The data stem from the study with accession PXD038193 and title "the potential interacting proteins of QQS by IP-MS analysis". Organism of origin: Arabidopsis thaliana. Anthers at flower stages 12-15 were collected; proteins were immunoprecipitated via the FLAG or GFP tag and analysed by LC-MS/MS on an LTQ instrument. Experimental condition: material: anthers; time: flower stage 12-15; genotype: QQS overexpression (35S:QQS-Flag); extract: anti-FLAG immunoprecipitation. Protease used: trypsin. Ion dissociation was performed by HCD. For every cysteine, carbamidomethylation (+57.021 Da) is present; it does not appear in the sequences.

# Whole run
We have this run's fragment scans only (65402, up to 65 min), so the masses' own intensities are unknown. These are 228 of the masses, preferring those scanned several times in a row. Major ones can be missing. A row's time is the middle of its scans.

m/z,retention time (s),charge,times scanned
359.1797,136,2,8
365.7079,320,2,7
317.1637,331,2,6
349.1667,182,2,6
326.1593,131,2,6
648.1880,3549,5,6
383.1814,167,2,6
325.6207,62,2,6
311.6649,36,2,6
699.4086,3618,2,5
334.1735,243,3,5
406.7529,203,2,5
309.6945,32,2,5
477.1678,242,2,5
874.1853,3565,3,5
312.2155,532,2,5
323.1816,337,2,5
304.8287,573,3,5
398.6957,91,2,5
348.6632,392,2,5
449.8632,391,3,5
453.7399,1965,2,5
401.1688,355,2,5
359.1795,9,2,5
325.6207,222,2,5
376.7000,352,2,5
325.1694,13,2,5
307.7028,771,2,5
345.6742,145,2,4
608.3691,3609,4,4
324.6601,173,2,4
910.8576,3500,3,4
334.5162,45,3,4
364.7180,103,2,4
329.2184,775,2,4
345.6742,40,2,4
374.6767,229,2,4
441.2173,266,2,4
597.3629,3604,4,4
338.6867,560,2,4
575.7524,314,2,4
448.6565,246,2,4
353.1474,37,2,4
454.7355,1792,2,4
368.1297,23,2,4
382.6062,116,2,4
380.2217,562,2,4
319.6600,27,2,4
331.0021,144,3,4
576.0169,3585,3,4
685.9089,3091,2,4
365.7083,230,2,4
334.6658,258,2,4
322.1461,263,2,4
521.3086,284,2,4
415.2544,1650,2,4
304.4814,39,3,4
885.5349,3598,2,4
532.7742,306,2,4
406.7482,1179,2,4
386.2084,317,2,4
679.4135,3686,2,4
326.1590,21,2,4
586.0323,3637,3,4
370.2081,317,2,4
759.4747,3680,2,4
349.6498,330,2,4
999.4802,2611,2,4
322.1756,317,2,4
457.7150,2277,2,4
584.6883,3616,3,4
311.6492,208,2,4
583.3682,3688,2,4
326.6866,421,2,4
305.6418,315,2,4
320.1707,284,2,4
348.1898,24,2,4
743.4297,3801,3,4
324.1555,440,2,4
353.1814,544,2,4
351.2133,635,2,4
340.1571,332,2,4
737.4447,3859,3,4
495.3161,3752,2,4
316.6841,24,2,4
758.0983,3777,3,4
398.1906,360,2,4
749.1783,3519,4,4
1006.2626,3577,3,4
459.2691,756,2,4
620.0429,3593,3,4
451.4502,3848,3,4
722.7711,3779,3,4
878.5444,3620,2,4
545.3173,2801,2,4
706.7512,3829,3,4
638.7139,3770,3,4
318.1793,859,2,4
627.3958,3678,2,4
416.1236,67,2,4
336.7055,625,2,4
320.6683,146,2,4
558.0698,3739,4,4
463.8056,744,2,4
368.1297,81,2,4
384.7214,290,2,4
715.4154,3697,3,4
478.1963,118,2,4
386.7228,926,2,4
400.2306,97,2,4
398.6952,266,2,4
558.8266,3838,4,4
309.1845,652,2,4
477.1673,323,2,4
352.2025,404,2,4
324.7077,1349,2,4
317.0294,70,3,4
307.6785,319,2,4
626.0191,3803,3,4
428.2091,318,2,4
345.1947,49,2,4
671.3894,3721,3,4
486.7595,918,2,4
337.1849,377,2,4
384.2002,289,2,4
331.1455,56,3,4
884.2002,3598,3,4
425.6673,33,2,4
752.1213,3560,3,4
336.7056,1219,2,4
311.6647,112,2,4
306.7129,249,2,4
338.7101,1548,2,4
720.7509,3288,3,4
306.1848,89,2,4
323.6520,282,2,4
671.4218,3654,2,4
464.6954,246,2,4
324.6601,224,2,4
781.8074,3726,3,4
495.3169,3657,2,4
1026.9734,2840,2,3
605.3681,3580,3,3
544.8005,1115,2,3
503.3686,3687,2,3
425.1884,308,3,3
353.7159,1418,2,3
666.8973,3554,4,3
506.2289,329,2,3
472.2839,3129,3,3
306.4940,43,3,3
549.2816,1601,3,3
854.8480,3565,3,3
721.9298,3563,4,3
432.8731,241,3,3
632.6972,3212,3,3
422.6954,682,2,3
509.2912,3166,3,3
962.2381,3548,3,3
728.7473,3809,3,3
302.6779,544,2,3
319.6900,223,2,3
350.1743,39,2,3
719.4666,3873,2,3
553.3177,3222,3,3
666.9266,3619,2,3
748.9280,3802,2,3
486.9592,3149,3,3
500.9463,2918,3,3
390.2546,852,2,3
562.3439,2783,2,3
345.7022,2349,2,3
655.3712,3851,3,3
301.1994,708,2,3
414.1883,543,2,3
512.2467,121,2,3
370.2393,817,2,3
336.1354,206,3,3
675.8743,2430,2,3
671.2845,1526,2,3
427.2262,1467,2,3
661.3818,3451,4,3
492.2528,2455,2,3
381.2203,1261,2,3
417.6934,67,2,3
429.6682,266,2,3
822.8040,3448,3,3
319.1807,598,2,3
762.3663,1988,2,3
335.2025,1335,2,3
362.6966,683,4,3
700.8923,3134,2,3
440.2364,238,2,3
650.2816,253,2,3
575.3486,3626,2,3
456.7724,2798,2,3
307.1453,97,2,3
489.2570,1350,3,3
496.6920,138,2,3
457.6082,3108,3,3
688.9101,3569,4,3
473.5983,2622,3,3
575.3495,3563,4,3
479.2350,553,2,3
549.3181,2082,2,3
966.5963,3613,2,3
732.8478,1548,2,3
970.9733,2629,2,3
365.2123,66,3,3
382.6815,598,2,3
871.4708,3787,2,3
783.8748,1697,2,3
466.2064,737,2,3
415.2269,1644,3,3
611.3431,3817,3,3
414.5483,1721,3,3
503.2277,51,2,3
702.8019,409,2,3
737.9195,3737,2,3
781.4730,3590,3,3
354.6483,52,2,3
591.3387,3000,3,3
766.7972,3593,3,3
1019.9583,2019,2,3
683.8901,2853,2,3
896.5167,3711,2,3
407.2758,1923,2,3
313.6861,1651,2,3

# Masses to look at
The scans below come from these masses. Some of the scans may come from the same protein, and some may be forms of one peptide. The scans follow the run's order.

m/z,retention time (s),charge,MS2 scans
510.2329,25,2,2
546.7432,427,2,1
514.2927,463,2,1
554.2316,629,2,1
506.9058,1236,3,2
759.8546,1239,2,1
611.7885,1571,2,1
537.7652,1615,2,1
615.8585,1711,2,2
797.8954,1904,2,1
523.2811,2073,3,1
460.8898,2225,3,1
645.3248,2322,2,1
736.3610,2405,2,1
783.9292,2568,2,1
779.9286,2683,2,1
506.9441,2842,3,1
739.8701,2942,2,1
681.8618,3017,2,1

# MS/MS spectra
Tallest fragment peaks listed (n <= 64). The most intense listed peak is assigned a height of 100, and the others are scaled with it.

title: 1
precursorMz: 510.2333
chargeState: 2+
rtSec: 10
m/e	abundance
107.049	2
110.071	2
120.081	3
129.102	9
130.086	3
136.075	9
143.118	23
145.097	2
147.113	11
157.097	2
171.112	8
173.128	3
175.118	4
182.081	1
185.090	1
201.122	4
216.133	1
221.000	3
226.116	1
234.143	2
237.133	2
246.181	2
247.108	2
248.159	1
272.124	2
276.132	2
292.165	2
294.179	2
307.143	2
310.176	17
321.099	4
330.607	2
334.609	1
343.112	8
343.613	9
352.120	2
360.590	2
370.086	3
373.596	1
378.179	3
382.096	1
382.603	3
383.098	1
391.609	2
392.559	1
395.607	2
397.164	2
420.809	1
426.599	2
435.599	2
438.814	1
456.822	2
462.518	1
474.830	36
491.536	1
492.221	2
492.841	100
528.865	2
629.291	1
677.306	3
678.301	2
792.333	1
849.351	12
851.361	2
Proposed sequence: no reliable match

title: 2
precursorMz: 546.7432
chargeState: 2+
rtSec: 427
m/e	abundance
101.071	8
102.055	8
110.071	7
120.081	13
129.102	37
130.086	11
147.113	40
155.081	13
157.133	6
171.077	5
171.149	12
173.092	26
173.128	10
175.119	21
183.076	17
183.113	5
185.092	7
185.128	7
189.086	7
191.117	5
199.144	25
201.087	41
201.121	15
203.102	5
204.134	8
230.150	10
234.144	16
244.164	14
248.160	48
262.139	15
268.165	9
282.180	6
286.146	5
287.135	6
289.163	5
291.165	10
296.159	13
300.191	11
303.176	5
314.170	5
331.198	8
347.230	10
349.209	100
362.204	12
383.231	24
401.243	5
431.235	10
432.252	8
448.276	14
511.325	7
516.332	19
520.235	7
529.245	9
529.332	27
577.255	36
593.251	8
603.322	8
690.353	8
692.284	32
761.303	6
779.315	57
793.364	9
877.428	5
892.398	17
Proposed sequence: EALSDGGNSDK
Match confidence: 99%
From: UDP-glycosyltransferase 74D1 (UGT74D1, Q9SKC5)
Annotation: a_1 at 102.055, y_1-18 at 129.102, y_1-17 at 130.086, y_1 at 147.113, a_2 at 173.092, b_2-18 at 183.076, b_2 at 201.087, y_2 at 262.139, b_3-18 at 296.159, b_3 at 314.170, y_5 at 520.235, y_6 at 577.255, y_7 at 692.284, y_8-18 at 761.303, y_8 at 779.315, y_9 at 892.398

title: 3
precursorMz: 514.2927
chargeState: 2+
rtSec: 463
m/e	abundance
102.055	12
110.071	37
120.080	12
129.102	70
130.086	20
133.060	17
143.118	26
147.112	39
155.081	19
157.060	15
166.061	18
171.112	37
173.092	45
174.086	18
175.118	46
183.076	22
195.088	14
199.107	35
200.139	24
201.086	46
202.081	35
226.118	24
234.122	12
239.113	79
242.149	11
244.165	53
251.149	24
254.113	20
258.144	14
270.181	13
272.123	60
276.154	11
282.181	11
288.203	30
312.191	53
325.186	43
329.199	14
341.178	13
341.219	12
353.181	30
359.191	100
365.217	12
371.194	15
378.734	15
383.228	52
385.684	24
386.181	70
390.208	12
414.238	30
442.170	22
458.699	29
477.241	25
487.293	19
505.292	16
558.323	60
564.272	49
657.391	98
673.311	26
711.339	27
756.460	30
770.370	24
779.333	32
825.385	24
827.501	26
Proposed sequence: EAAVVAKPDK
Match confidence: 99%
From: Probable acyl-activating enzyme 9 (AEE9, Q9LPK6) (or a close relative)
Annotation: a_1 at 102.055, y_1-18 at 129.102, y_1-17 at 130.086, y_1 at 147.112, a_2 at 173.092, b_2-18 at 183.076, b_2 at 201.086, int. AAV at 242.149, b_3-18 at 254.113, int. AVV at 270.181, b_3 at 272.123, y_6^2 at 329.199, y_3-18 at 341.178, int. AAVV at 341.219, b_4-18 at 353.181, y_3 at 359.191, b_4 at 371.194, y_7^2 at 378.734, p-18^2 at 505.292, y_5 at 558.323, y_6 at 657.391, y_7 at 756.460, y_8 at 827.501

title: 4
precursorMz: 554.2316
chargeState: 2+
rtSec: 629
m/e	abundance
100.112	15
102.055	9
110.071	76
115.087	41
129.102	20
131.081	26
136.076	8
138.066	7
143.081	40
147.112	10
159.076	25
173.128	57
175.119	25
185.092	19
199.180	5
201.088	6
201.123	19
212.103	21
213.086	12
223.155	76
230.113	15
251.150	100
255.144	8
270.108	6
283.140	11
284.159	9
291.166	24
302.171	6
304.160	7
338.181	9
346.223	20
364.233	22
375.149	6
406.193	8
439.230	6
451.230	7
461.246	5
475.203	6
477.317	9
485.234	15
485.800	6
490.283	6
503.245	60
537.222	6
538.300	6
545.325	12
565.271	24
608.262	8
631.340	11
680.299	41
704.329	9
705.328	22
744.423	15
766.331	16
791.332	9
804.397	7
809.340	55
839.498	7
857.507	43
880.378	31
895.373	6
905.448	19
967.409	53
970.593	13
Proposed sequence: DPEGTAACMR
Match confidence: 90%
From: Probable acyl-activating enzyme 9 (AEE9, Q9LPK6)
Annotation: E immonium at 102.055, y_1 at 175.119, a_2 at 185.092, b_2 at 213.086, y_4 at 537.222, y_5 at 608.262, y_7 at 766.331, y_8 at 895.373

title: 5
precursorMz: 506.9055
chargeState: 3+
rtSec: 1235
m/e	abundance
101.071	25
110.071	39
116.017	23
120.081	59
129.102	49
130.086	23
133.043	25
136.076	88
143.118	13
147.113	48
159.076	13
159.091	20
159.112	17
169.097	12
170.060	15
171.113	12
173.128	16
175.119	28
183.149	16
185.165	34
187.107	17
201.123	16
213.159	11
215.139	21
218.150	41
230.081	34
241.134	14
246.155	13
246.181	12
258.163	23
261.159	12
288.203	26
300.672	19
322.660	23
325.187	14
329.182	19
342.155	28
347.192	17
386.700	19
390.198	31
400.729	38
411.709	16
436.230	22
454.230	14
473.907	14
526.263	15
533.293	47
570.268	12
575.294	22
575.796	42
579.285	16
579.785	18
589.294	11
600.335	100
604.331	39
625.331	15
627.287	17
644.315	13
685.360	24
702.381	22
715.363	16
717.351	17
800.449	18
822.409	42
Proposed sequence: GFHIDGCQASVEAK
Match confidence: 99%
From: Xyloglucan endotransglucosylase/hydrolase protein 4 (XTH4, Q39099)
Annotation: Q immonium at 101.071, H immonium at 110.071, F immonium at 120.081, y_1-18 at 129.102, y_1-17 at 130.086, C(cam) immonium at 133.043, y_1 at 147.113, y_2-17 at 201.123, y_2 at 218.150, y_3-18 at 329.182, b_3 at 342.155, y_3 at 347.192, y_5 at 533.293, b_5 at 570.268, y_6 at 604.331, b_6 at 627.287, y_7-17 at 715.363

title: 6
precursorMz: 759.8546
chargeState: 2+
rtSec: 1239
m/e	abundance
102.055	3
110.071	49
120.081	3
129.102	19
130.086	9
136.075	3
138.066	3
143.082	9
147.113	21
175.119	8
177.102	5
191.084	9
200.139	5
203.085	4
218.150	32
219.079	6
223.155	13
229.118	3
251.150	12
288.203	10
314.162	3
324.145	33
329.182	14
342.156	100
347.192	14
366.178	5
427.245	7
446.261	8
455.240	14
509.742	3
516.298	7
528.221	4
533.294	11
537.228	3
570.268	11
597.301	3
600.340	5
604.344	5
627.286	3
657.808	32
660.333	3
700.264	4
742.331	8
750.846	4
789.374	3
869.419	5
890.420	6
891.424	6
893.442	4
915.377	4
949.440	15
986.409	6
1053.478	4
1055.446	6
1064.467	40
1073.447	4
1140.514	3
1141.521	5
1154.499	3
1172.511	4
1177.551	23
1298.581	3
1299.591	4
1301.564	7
Same neutral mass as scan 5, at another charge and at about the same time. Shared peaks include that scan's b_3, b_5, b_6, y_1, y_2, y_3 and y_5.
Proposed sequence: GFHIDGCQASVEAK
Match confidence: 99%
From: Xyloglucan endotransglucosylase/hydrolase protein 4 (XTH4, Q39099)
Annotation: E immonium at 102.055, H immonium at 110.071, F immonium at 120.081, y_1-18 at 129.102, y_1-17 at 130.086, y_1 at 147.113, a_2 at 177.102, y_2-18 at 200.139, y_2 at 218.150, int. HI-28 at 223.155, int. ID at 229.118, int. HI at 251.150, a_3 at 314.162, b_3-18 at 324.145, y_3-18 at 329.182, b_3 at 342.156, y_3 at 347.192, int. HID at 366.178, a_4 at 427.245, y_4 at 446.261, b_4 at 455.240, b_10-18^2 at 528.221, y_5 at 533.294, b_10^2 at 537.228, b_5 at 570.268, b_6 at 627.286, y_12^2 at 657.808, p-18^2 at 750.846, b_8 at 915.377, y_9 at 949.440, b_9 at 986.409, y_10 at 1064.467, b_10 at 1073.447, b_11-18 at 1154.499, b_11 at 1172.511, y_11 at 1177.551, b_12 at 1301.564

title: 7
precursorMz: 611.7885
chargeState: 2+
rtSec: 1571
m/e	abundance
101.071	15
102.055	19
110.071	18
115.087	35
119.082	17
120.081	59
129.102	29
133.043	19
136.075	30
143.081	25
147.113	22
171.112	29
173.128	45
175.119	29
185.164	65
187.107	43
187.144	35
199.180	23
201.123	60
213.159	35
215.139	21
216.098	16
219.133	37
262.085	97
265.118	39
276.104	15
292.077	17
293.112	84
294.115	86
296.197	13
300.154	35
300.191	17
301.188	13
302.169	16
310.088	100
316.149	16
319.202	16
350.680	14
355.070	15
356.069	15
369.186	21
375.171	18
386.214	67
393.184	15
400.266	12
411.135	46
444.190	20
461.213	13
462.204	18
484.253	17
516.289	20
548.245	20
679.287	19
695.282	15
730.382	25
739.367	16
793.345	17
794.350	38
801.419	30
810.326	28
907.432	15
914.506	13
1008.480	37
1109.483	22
Proposed sequence: LGEIMMSGPCK
Match confidence: 90%
From: PGA3 (At3g07830, A0A384KZ87)
Annotation: E immonium at 102.055, y_1-18 at 129.102, C(cam) immonium at 133.043, y_1 at 147.113, b_2 at 171.112, b_3 at 300.154, y_4-17 at 444.190, y_4 at 461.213, y_8^2 at 462.204, y_5 at 548.245, y_6 at 679.287, y_7 at 810.326, y_10 at 1109.483
Likely also present: AASQSAEEFLASENRPK [z=3] - b_2 at 143.081, y_3 at 400.266, y_6 at 730.382, y_7 at 801.419, y_8 at 914.506

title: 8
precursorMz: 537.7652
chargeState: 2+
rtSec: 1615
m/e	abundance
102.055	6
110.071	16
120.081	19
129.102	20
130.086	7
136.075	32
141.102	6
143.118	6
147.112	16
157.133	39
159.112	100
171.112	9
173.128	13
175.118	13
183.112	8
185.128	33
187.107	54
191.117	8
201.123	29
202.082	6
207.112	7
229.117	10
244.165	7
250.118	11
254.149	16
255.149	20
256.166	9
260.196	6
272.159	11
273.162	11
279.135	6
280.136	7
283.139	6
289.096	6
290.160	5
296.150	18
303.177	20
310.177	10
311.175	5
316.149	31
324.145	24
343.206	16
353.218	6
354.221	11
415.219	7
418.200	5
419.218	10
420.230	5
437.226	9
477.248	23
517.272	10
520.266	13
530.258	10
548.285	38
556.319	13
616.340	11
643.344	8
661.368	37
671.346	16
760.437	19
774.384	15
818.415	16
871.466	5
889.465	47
Proposed sequence: GGSVMLGYYK
Match confidence: 90%
From: Probable acyl-activating enzyme 9 (AEE9, Q9LPK6) (or a close relative)
Annotation: y_1-18 at 129.102, y_1-17 at 130.086, Y immonium at 136.075, y_1 at 147.112, b_3 at 202.082, b_4-18 at 283.139, y_2 at 310.177, y_7^2 at 437.226, y_4 at 530.258, y_5 at 643.344, y_6 at 774.384
Likely also present: SVEVIAGCLK [z=2] - b_2 at 187.107, y_2 at 260.196, b_3 at 316.149, b_4 at 415.219, y_4 at 477.248, y_5 at 548.285, y_6 at 661.368, y_7 at 760.437

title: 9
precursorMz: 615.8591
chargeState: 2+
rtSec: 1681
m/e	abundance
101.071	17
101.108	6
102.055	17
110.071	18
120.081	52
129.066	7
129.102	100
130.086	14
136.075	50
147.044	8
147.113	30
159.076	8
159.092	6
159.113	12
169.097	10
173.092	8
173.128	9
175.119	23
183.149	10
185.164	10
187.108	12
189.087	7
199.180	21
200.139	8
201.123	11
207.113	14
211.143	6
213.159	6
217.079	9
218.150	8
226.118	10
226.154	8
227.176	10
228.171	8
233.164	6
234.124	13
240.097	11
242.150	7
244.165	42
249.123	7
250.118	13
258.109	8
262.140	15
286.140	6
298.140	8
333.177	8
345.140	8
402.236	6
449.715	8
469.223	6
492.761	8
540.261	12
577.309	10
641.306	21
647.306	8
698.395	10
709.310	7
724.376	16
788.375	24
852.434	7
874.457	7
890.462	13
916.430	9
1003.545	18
Proposed sequence: KVIFQEELPK
Match confidence: 99%
From: Probable acyl-activating enzyme 9 (AEE9, Q9LPK6) (or a close relative)
Annotation: Q immonium at 101.071, a_1 at 101.108, E immonium at 102.055, F immonium at 120.081, y_1-18 at 129.102, y_1-17 at 130.086, y_1 at 147.113, b_2-17 at 211.143, y_2-18 at 226.154, b_2 at 228.171, y_2 at 244.165, y_7 at 890.462, y_8 at 1003.545
Likely also present: VSEQFTAM(ox)FR [z=2] - y_1 at 175.119, b_2 at 187.108, y_3 at 469.223, y_4 at 540.261, y_5 at 641.306, y_6 at 788.375, y_7 at 916.430

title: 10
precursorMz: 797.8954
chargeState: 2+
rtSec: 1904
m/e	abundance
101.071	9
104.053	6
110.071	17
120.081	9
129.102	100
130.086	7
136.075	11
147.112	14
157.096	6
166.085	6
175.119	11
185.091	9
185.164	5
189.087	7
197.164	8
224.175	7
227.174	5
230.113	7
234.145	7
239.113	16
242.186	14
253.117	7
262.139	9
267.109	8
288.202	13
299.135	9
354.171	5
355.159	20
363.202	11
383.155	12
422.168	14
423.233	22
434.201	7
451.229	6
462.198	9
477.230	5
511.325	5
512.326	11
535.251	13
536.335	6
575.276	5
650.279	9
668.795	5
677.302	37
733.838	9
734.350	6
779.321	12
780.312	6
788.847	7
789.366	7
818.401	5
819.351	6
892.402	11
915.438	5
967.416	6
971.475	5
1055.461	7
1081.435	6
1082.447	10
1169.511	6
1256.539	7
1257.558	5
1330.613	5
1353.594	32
Proposed sequence: KLPSNYIEDICDK
Match confidence: 99%
From: UDP-glycosyltransferase 74D1 (UGT74D1, Q9SKC5)
Annotation: y_1-18 at 129.102, y_1-17 at 130.086, Y immonium at 136.075, y_1 at 147.112, b_2-18 at 224.175, b_2 at 242.186, y_2 at 262.139, int. PSN at 299.135, y_3 at 422.168, int. PSNY at 462.198, y_4 at 535.251, int. PSNYI at 575.276, y_5 at 650.279, y_11-17^2 at 668.795, y_11^2 at 677.302, y_12^2 at 733.838, y_6 at 779.321, y_7 at 892.402, y_8 at 1055.461, y_9 at 1169.511, y_10 at 1256.539, y_11 at 1353.594

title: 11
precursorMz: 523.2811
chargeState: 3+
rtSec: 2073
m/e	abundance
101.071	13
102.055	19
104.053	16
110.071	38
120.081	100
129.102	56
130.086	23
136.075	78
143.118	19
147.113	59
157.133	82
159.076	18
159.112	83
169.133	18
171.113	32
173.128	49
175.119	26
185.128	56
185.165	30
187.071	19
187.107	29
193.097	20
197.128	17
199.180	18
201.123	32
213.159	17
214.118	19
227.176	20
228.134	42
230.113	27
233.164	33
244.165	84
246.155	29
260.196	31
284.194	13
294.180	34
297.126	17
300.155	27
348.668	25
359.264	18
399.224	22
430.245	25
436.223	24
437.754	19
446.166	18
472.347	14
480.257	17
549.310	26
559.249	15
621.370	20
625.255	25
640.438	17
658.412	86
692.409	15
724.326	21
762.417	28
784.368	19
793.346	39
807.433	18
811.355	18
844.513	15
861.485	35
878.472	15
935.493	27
Proposed sequence: SVEHDGVSVGEIVLK
Match confidence: 99%
From: Probable acyl-activating enzyme 9 (AEE9, Q9LPK6)
Annotation: E immonium at 102.055, H immonium at 110.071, y_1-18 at 129.102, y_1-17 at 130.086, y_1 at 147.113, a_2 at 159.112, b_2 at 187.107, y_2 at 260.196, int. GEI at 300.155, y_3 at 359.264, int. VGEI at 399.224, y_4 at 472.347, y_11-18^2 at 549.310, b_6 at 625.255, y_6 at 658.412, b_7 at 724.326, b_8-18 at 793.346, b_8 at 811.355, y_8 at 844.513

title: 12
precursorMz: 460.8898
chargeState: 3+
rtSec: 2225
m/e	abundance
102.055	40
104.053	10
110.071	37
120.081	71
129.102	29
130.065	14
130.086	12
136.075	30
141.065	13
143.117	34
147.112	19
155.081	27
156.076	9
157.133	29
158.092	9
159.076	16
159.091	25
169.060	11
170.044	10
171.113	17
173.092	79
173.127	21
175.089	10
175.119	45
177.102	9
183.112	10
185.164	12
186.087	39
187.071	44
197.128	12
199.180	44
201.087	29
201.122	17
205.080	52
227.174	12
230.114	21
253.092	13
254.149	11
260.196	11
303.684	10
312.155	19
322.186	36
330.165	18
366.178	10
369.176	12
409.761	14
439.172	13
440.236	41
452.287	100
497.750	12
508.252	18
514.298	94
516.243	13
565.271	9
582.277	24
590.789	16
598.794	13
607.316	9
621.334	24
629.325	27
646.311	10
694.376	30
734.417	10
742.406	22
Proposed sequence: AEWDHLDPLER
Match confidence: 99%
From: Probable acyl-activating enzyme 9 (AEE9, Q9LPK6)
Annotation: E immonium at 102.055, H immonium at 110.071, y_1-17 at 158.092, W immonium at 159.091, a_2 at 173.092, y_1 at 175.119, b_2 at 201.087, int. DHL at 366.178, int. WDH at 439.172, y_7^2 at 440.236, y_8^2 at 497.750, y_4 at 514.298, y_9-17^2 at 582.277, y_9^2 at 590.789, y_5 at 629.325, y_10-18^2 at 646.311, y_6 at 742.406

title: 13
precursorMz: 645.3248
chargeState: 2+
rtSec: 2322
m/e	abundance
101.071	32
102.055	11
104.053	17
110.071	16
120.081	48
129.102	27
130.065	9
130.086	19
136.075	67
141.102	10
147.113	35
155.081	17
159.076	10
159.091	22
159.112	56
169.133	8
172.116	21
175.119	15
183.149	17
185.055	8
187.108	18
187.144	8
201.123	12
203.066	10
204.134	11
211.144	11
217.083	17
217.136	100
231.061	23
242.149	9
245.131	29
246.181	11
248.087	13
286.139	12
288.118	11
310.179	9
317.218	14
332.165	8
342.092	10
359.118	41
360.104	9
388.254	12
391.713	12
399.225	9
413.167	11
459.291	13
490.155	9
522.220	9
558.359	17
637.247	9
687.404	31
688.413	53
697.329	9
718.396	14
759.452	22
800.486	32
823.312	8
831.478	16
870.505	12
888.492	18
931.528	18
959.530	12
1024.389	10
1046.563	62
Proposed sequence: DDQMIEVAAGLK
Match confidence: 99%
From: UDP-glycosyltransferase 74D1 (UGT74D1, Q9SKC5)
Annotation: Q immonium at 101.071, E immonium at 102.055, M immonium at 104.053, y_1-18 at 129.102, y_1-17 at 130.086, y_1 at 147.113, a_2 at 203.066, b_2 at 231.061, int. VAA at 242.149, y_3 at 317.218, b_3-17 at 342.092, b_3 at 359.118, y_4 at 388.254, y_5 at 459.291, b_4 at 490.155, y_6 at 558.359, y_7 at 687.404, y_8 at 800.486, y_9 at 931.528

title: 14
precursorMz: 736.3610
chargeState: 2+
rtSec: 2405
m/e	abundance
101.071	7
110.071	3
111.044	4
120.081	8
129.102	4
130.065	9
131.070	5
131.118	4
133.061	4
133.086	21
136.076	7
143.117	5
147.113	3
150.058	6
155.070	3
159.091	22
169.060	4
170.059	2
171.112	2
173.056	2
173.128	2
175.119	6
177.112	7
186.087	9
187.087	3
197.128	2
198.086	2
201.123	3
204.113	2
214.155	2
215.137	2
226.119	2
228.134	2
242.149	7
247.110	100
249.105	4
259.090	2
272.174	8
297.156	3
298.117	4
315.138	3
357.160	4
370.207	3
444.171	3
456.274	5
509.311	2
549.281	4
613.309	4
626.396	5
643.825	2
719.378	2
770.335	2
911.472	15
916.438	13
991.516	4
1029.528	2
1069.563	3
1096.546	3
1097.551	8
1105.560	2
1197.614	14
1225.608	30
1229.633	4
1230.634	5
Proposed sequence: WIRPQTEWQPM
Match confidence: 99%
From: Probable acyl-activating enzyme 9 (AEE9, Q9LPK6) (or a close relative)
Annotation: Q immonium at 101.071, y_1 at 150.058, W immonium at 159.091, int. PQ at 226.119, y_2 at 247.110, a_2 at 272.174, y_3-18 at 357.160, b_3 at 456.274, b_8^2 at 549.281, b_9^2 at 613.309, b_7 at 911.472, a_8 at 1069.563, b_8 at 1097.551, a_9 at 1197.614, b_9 at 1225.608

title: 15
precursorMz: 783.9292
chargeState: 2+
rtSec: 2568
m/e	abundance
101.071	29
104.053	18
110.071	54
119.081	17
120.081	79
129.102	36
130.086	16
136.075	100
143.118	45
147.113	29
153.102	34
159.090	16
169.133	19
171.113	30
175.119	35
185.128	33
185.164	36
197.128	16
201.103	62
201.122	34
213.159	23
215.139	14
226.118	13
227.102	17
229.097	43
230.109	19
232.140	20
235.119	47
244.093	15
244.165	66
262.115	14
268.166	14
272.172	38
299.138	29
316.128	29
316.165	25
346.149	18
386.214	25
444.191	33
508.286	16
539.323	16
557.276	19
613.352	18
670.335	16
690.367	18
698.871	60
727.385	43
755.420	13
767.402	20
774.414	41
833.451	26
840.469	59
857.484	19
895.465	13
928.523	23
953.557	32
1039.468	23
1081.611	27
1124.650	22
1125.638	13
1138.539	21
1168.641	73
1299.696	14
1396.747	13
Proposed sequence: AVPMSGAILNNINPR
Match confidence: 99%
From: Probable acyl-activating enzyme 9 (AEE9, Q9LPK6) (or a close relative)
Annotation: M immonium at 104.053, a_2 at 143.118, b_2-18 at 153.102, b_2 at 171.113, y_1 at 175.119, b_3 at 268.166, y_2 at 272.172, y_3 at 386.214, int. PMSGA at 444.191, int. PMSGAI at 557.276, y_5 at 613.352, y_13-17^2 at 690.367, y_13^2 at 698.871, b_8 at 727.385, b_9 at 840.469, y_8 at 953.557, y_10 at 1081.611, y_11 at 1168.641, y_12 at 1299.696, y_13 at 1396.747

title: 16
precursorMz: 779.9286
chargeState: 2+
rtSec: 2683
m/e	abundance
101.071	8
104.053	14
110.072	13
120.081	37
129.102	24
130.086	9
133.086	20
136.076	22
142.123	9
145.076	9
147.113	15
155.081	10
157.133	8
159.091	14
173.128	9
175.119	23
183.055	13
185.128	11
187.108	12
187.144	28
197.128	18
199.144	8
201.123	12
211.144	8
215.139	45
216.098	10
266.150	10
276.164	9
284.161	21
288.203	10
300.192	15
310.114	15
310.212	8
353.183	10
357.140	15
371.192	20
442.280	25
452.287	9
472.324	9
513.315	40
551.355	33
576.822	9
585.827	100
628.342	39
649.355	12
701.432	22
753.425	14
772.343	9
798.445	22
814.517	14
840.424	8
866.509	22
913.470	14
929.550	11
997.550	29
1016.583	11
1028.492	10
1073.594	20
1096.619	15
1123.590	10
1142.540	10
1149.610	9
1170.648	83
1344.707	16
Proposed sequence: LTSSPGSDITQALLR
Match confidence: 99%
From: PGA3 (At3g07830, A0A384KZ87)
Annotation: Q immonium at 101.071, int. PG at 155.081, int. AL-28 at 157.133, y_1 at 175.119, int. AL at 185.128, a_2 at 187.144, b_2-18 at 197.128, b_2 at 215.139, b_3-18 at 284.161, y_2 at 288.203, int. PGSD at 357.140, b_4-18 at 371.192, y_4 at 472.324, y_11-18^2 at 576.822, y_11^2 at 585.827, y_6 at 701.432, y_7 at 814.517, y_8 at 929.550, y_9 at 1016.583, y_10 at 1073.594, y_11 at 1170.648, y_13 at 1344.707

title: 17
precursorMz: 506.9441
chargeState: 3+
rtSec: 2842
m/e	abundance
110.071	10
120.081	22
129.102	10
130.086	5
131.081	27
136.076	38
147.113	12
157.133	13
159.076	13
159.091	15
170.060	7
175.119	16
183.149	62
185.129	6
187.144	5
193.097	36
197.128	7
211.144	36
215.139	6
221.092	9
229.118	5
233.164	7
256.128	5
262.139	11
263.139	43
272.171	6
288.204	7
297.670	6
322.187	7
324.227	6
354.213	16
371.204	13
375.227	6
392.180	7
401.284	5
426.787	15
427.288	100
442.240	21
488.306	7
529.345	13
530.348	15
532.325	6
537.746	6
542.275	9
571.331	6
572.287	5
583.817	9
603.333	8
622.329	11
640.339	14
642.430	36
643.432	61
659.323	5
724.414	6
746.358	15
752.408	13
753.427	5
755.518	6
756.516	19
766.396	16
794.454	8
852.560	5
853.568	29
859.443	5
Proposed sequence: RVDAPTIYDLIDK
Match confidence: 99%
From: Probable acyl-activating enzyme 9 (AEE9, Q9LPK6)
Annotation: b_2-17^2 at 120.081, y_1-18 at 129.102, y_1-17 at 130.086, Y immonium at 136.076, y_1 at 147.113, y_2 at 262.139, b_3 at 371.204, y_3 at 375.227, b_4 at 442.240, y_4 at 488.306, y_5 at 603.333, b_6-18 at 622.329, b_6 at 640.339, b_7 at 753.427, y_6 at 766.396

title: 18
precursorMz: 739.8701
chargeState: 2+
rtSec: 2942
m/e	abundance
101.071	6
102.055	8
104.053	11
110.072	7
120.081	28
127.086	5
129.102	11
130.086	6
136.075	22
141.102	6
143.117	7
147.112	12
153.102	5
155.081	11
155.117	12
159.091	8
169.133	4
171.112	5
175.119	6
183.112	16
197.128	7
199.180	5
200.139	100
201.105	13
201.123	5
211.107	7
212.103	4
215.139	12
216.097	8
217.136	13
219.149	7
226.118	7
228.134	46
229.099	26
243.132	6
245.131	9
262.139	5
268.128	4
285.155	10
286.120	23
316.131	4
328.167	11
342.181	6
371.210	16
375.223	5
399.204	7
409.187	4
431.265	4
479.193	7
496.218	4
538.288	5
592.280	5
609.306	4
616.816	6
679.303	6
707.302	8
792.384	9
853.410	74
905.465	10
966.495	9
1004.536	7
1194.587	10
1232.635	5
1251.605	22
Proposed sequence: NIGPMIPSMYLDK
Match confidence: 99%
From: UDP-glycosyltransferase 74D1 (UGT74D1, Q9SKC5)
Annotation: M immonium at 104.053, int. GP-28 at 127.086, y_1-18 at 129.102, y_1-17 at 130.086, Y immonium at 136.075, int. IG-28 at 143.117, y_1 at 147.112, int. GP at 155.081, int. IG at 171.112, a_2 at 200.139, int. PM-28 at 201.105, b_2-17 at 211.107, int. MI-28 at 217.136, b_2 at 228.134, int. PM at 229.099, int. MI at 245.131, y_2 at 262.139, b_3-17 at 268.128, b_3 at 285.155, int. GPM at 286.120, int. PSM at 316.131, int. PMI at 342.181, y_3 at 375.223, int. IGPM at 399.204, int. PSMY at 479.193, b_5-17 at 496.218, y_4 at 538.288, int. PSMYL at 592.280, b_6-17 at 609.306, int. PSMYLD at 707.302, y_7 at 853.410, y_8 at 966.495, y_10 at 1194.587, y_11 at 1251.605

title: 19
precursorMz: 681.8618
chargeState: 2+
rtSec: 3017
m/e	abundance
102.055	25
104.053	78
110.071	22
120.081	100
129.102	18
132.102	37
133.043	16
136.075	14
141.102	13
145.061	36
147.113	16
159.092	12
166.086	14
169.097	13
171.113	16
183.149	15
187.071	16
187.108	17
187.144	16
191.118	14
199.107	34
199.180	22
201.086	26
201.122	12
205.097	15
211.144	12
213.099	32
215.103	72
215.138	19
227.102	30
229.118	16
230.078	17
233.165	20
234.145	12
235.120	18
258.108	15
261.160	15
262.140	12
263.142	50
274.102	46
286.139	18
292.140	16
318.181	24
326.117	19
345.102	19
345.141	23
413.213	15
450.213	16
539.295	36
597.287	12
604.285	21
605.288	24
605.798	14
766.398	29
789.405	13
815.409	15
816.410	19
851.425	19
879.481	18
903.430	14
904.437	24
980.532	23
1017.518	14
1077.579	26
Relative to scan 17, the neutral mass is about 156.10 Da lighter. Recurring here: scan 17's y_1, y_2 and y_6. Moved by the same mass: that scan's b_3 to 215.103 (b_2 here), b_4 to 286.139 (b_3 here).
Proposed sequence: VDAPTIYDLIDK
Match confidence: 99%
From: Probable acyl-activating enzyme 9 (AEE9, Q9LPK6)
Annotation: y_1-18 at 129.102, Y immonium at 136.075, y_1 at 147.113, a_2 at 187.108, b_2 at 215.103, y_2 at 262.140, b_3 at 286.139, y_9^2 at 539.295, y_6 at 766.398, y_7 at 879.481, y_8 at 980.532, y_9 at 1077.579

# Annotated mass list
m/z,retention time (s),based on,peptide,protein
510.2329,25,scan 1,unlabelled,-
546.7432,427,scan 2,EALSDGGNSDK,UGT74D1
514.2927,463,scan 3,EAAVVAKPDK,AEE9 (or a close relative)
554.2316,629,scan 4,DPEGTAACMR,AEE9
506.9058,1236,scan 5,GFHIDGCQASVEAK,XTH4
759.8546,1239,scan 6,GFHIDGCQASVEAK,XTH4
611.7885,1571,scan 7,LGEIMMSGPCK,PGA3 (A0A384KZ87)
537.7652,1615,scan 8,GGSVMLGYYK,AEE9 (or a close relative)
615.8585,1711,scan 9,KVIFQEELPK,AEE9 (or a close relative)
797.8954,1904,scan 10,KLPSNYIEDICDK,UGT74D1
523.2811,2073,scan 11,SVEHDGVSVGEIVLK,AEE9
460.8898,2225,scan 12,AEWDHLDPLER,AEE9
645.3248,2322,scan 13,DDQMIEVAAGLK,UGT74D1
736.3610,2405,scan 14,WIRPQTEWQPM,AEE9 (or a close relative)
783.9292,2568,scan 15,AVPMSGAILNNINPR,AEE9 (or a close relative)
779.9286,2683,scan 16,LTSSPGSDITQALLR,PGA3 (A0A384KZ87)
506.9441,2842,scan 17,RVDAPTIYDLIDK,AEE9
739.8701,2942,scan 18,NIGPMIPSMYLDK,UGT74D1
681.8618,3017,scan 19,VDAPTIYDLIDK,AEE9

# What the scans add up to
- Scans 2, 10, 13 and 18: 4 peptides of UDP-glycosyltransferase 74D1 (UGT74D1, Q9SKC5). These scans cover residues 228-240, 285-296, 313-325 and 435-445 of its 456 residues.
- Scans 3, 4, 8, 9, 11, 12, 14, 15, 17 and 19: 10 peptides of Probable acyl-activating enzyme 9 (AEE9, Q9LPK6). These scans cover residues 86-100, 180-190, 261-273, 346-356, 383-417, 470-479 and 522-531 of its 550 residues. 5 of the peptides could also come from a close relative.
- Scans 7 and 16: 2 peptides of PGA3 (At3g07830, A0A384KZ87). These scans cover residues 28-42 and 65-75 of its 397 residues.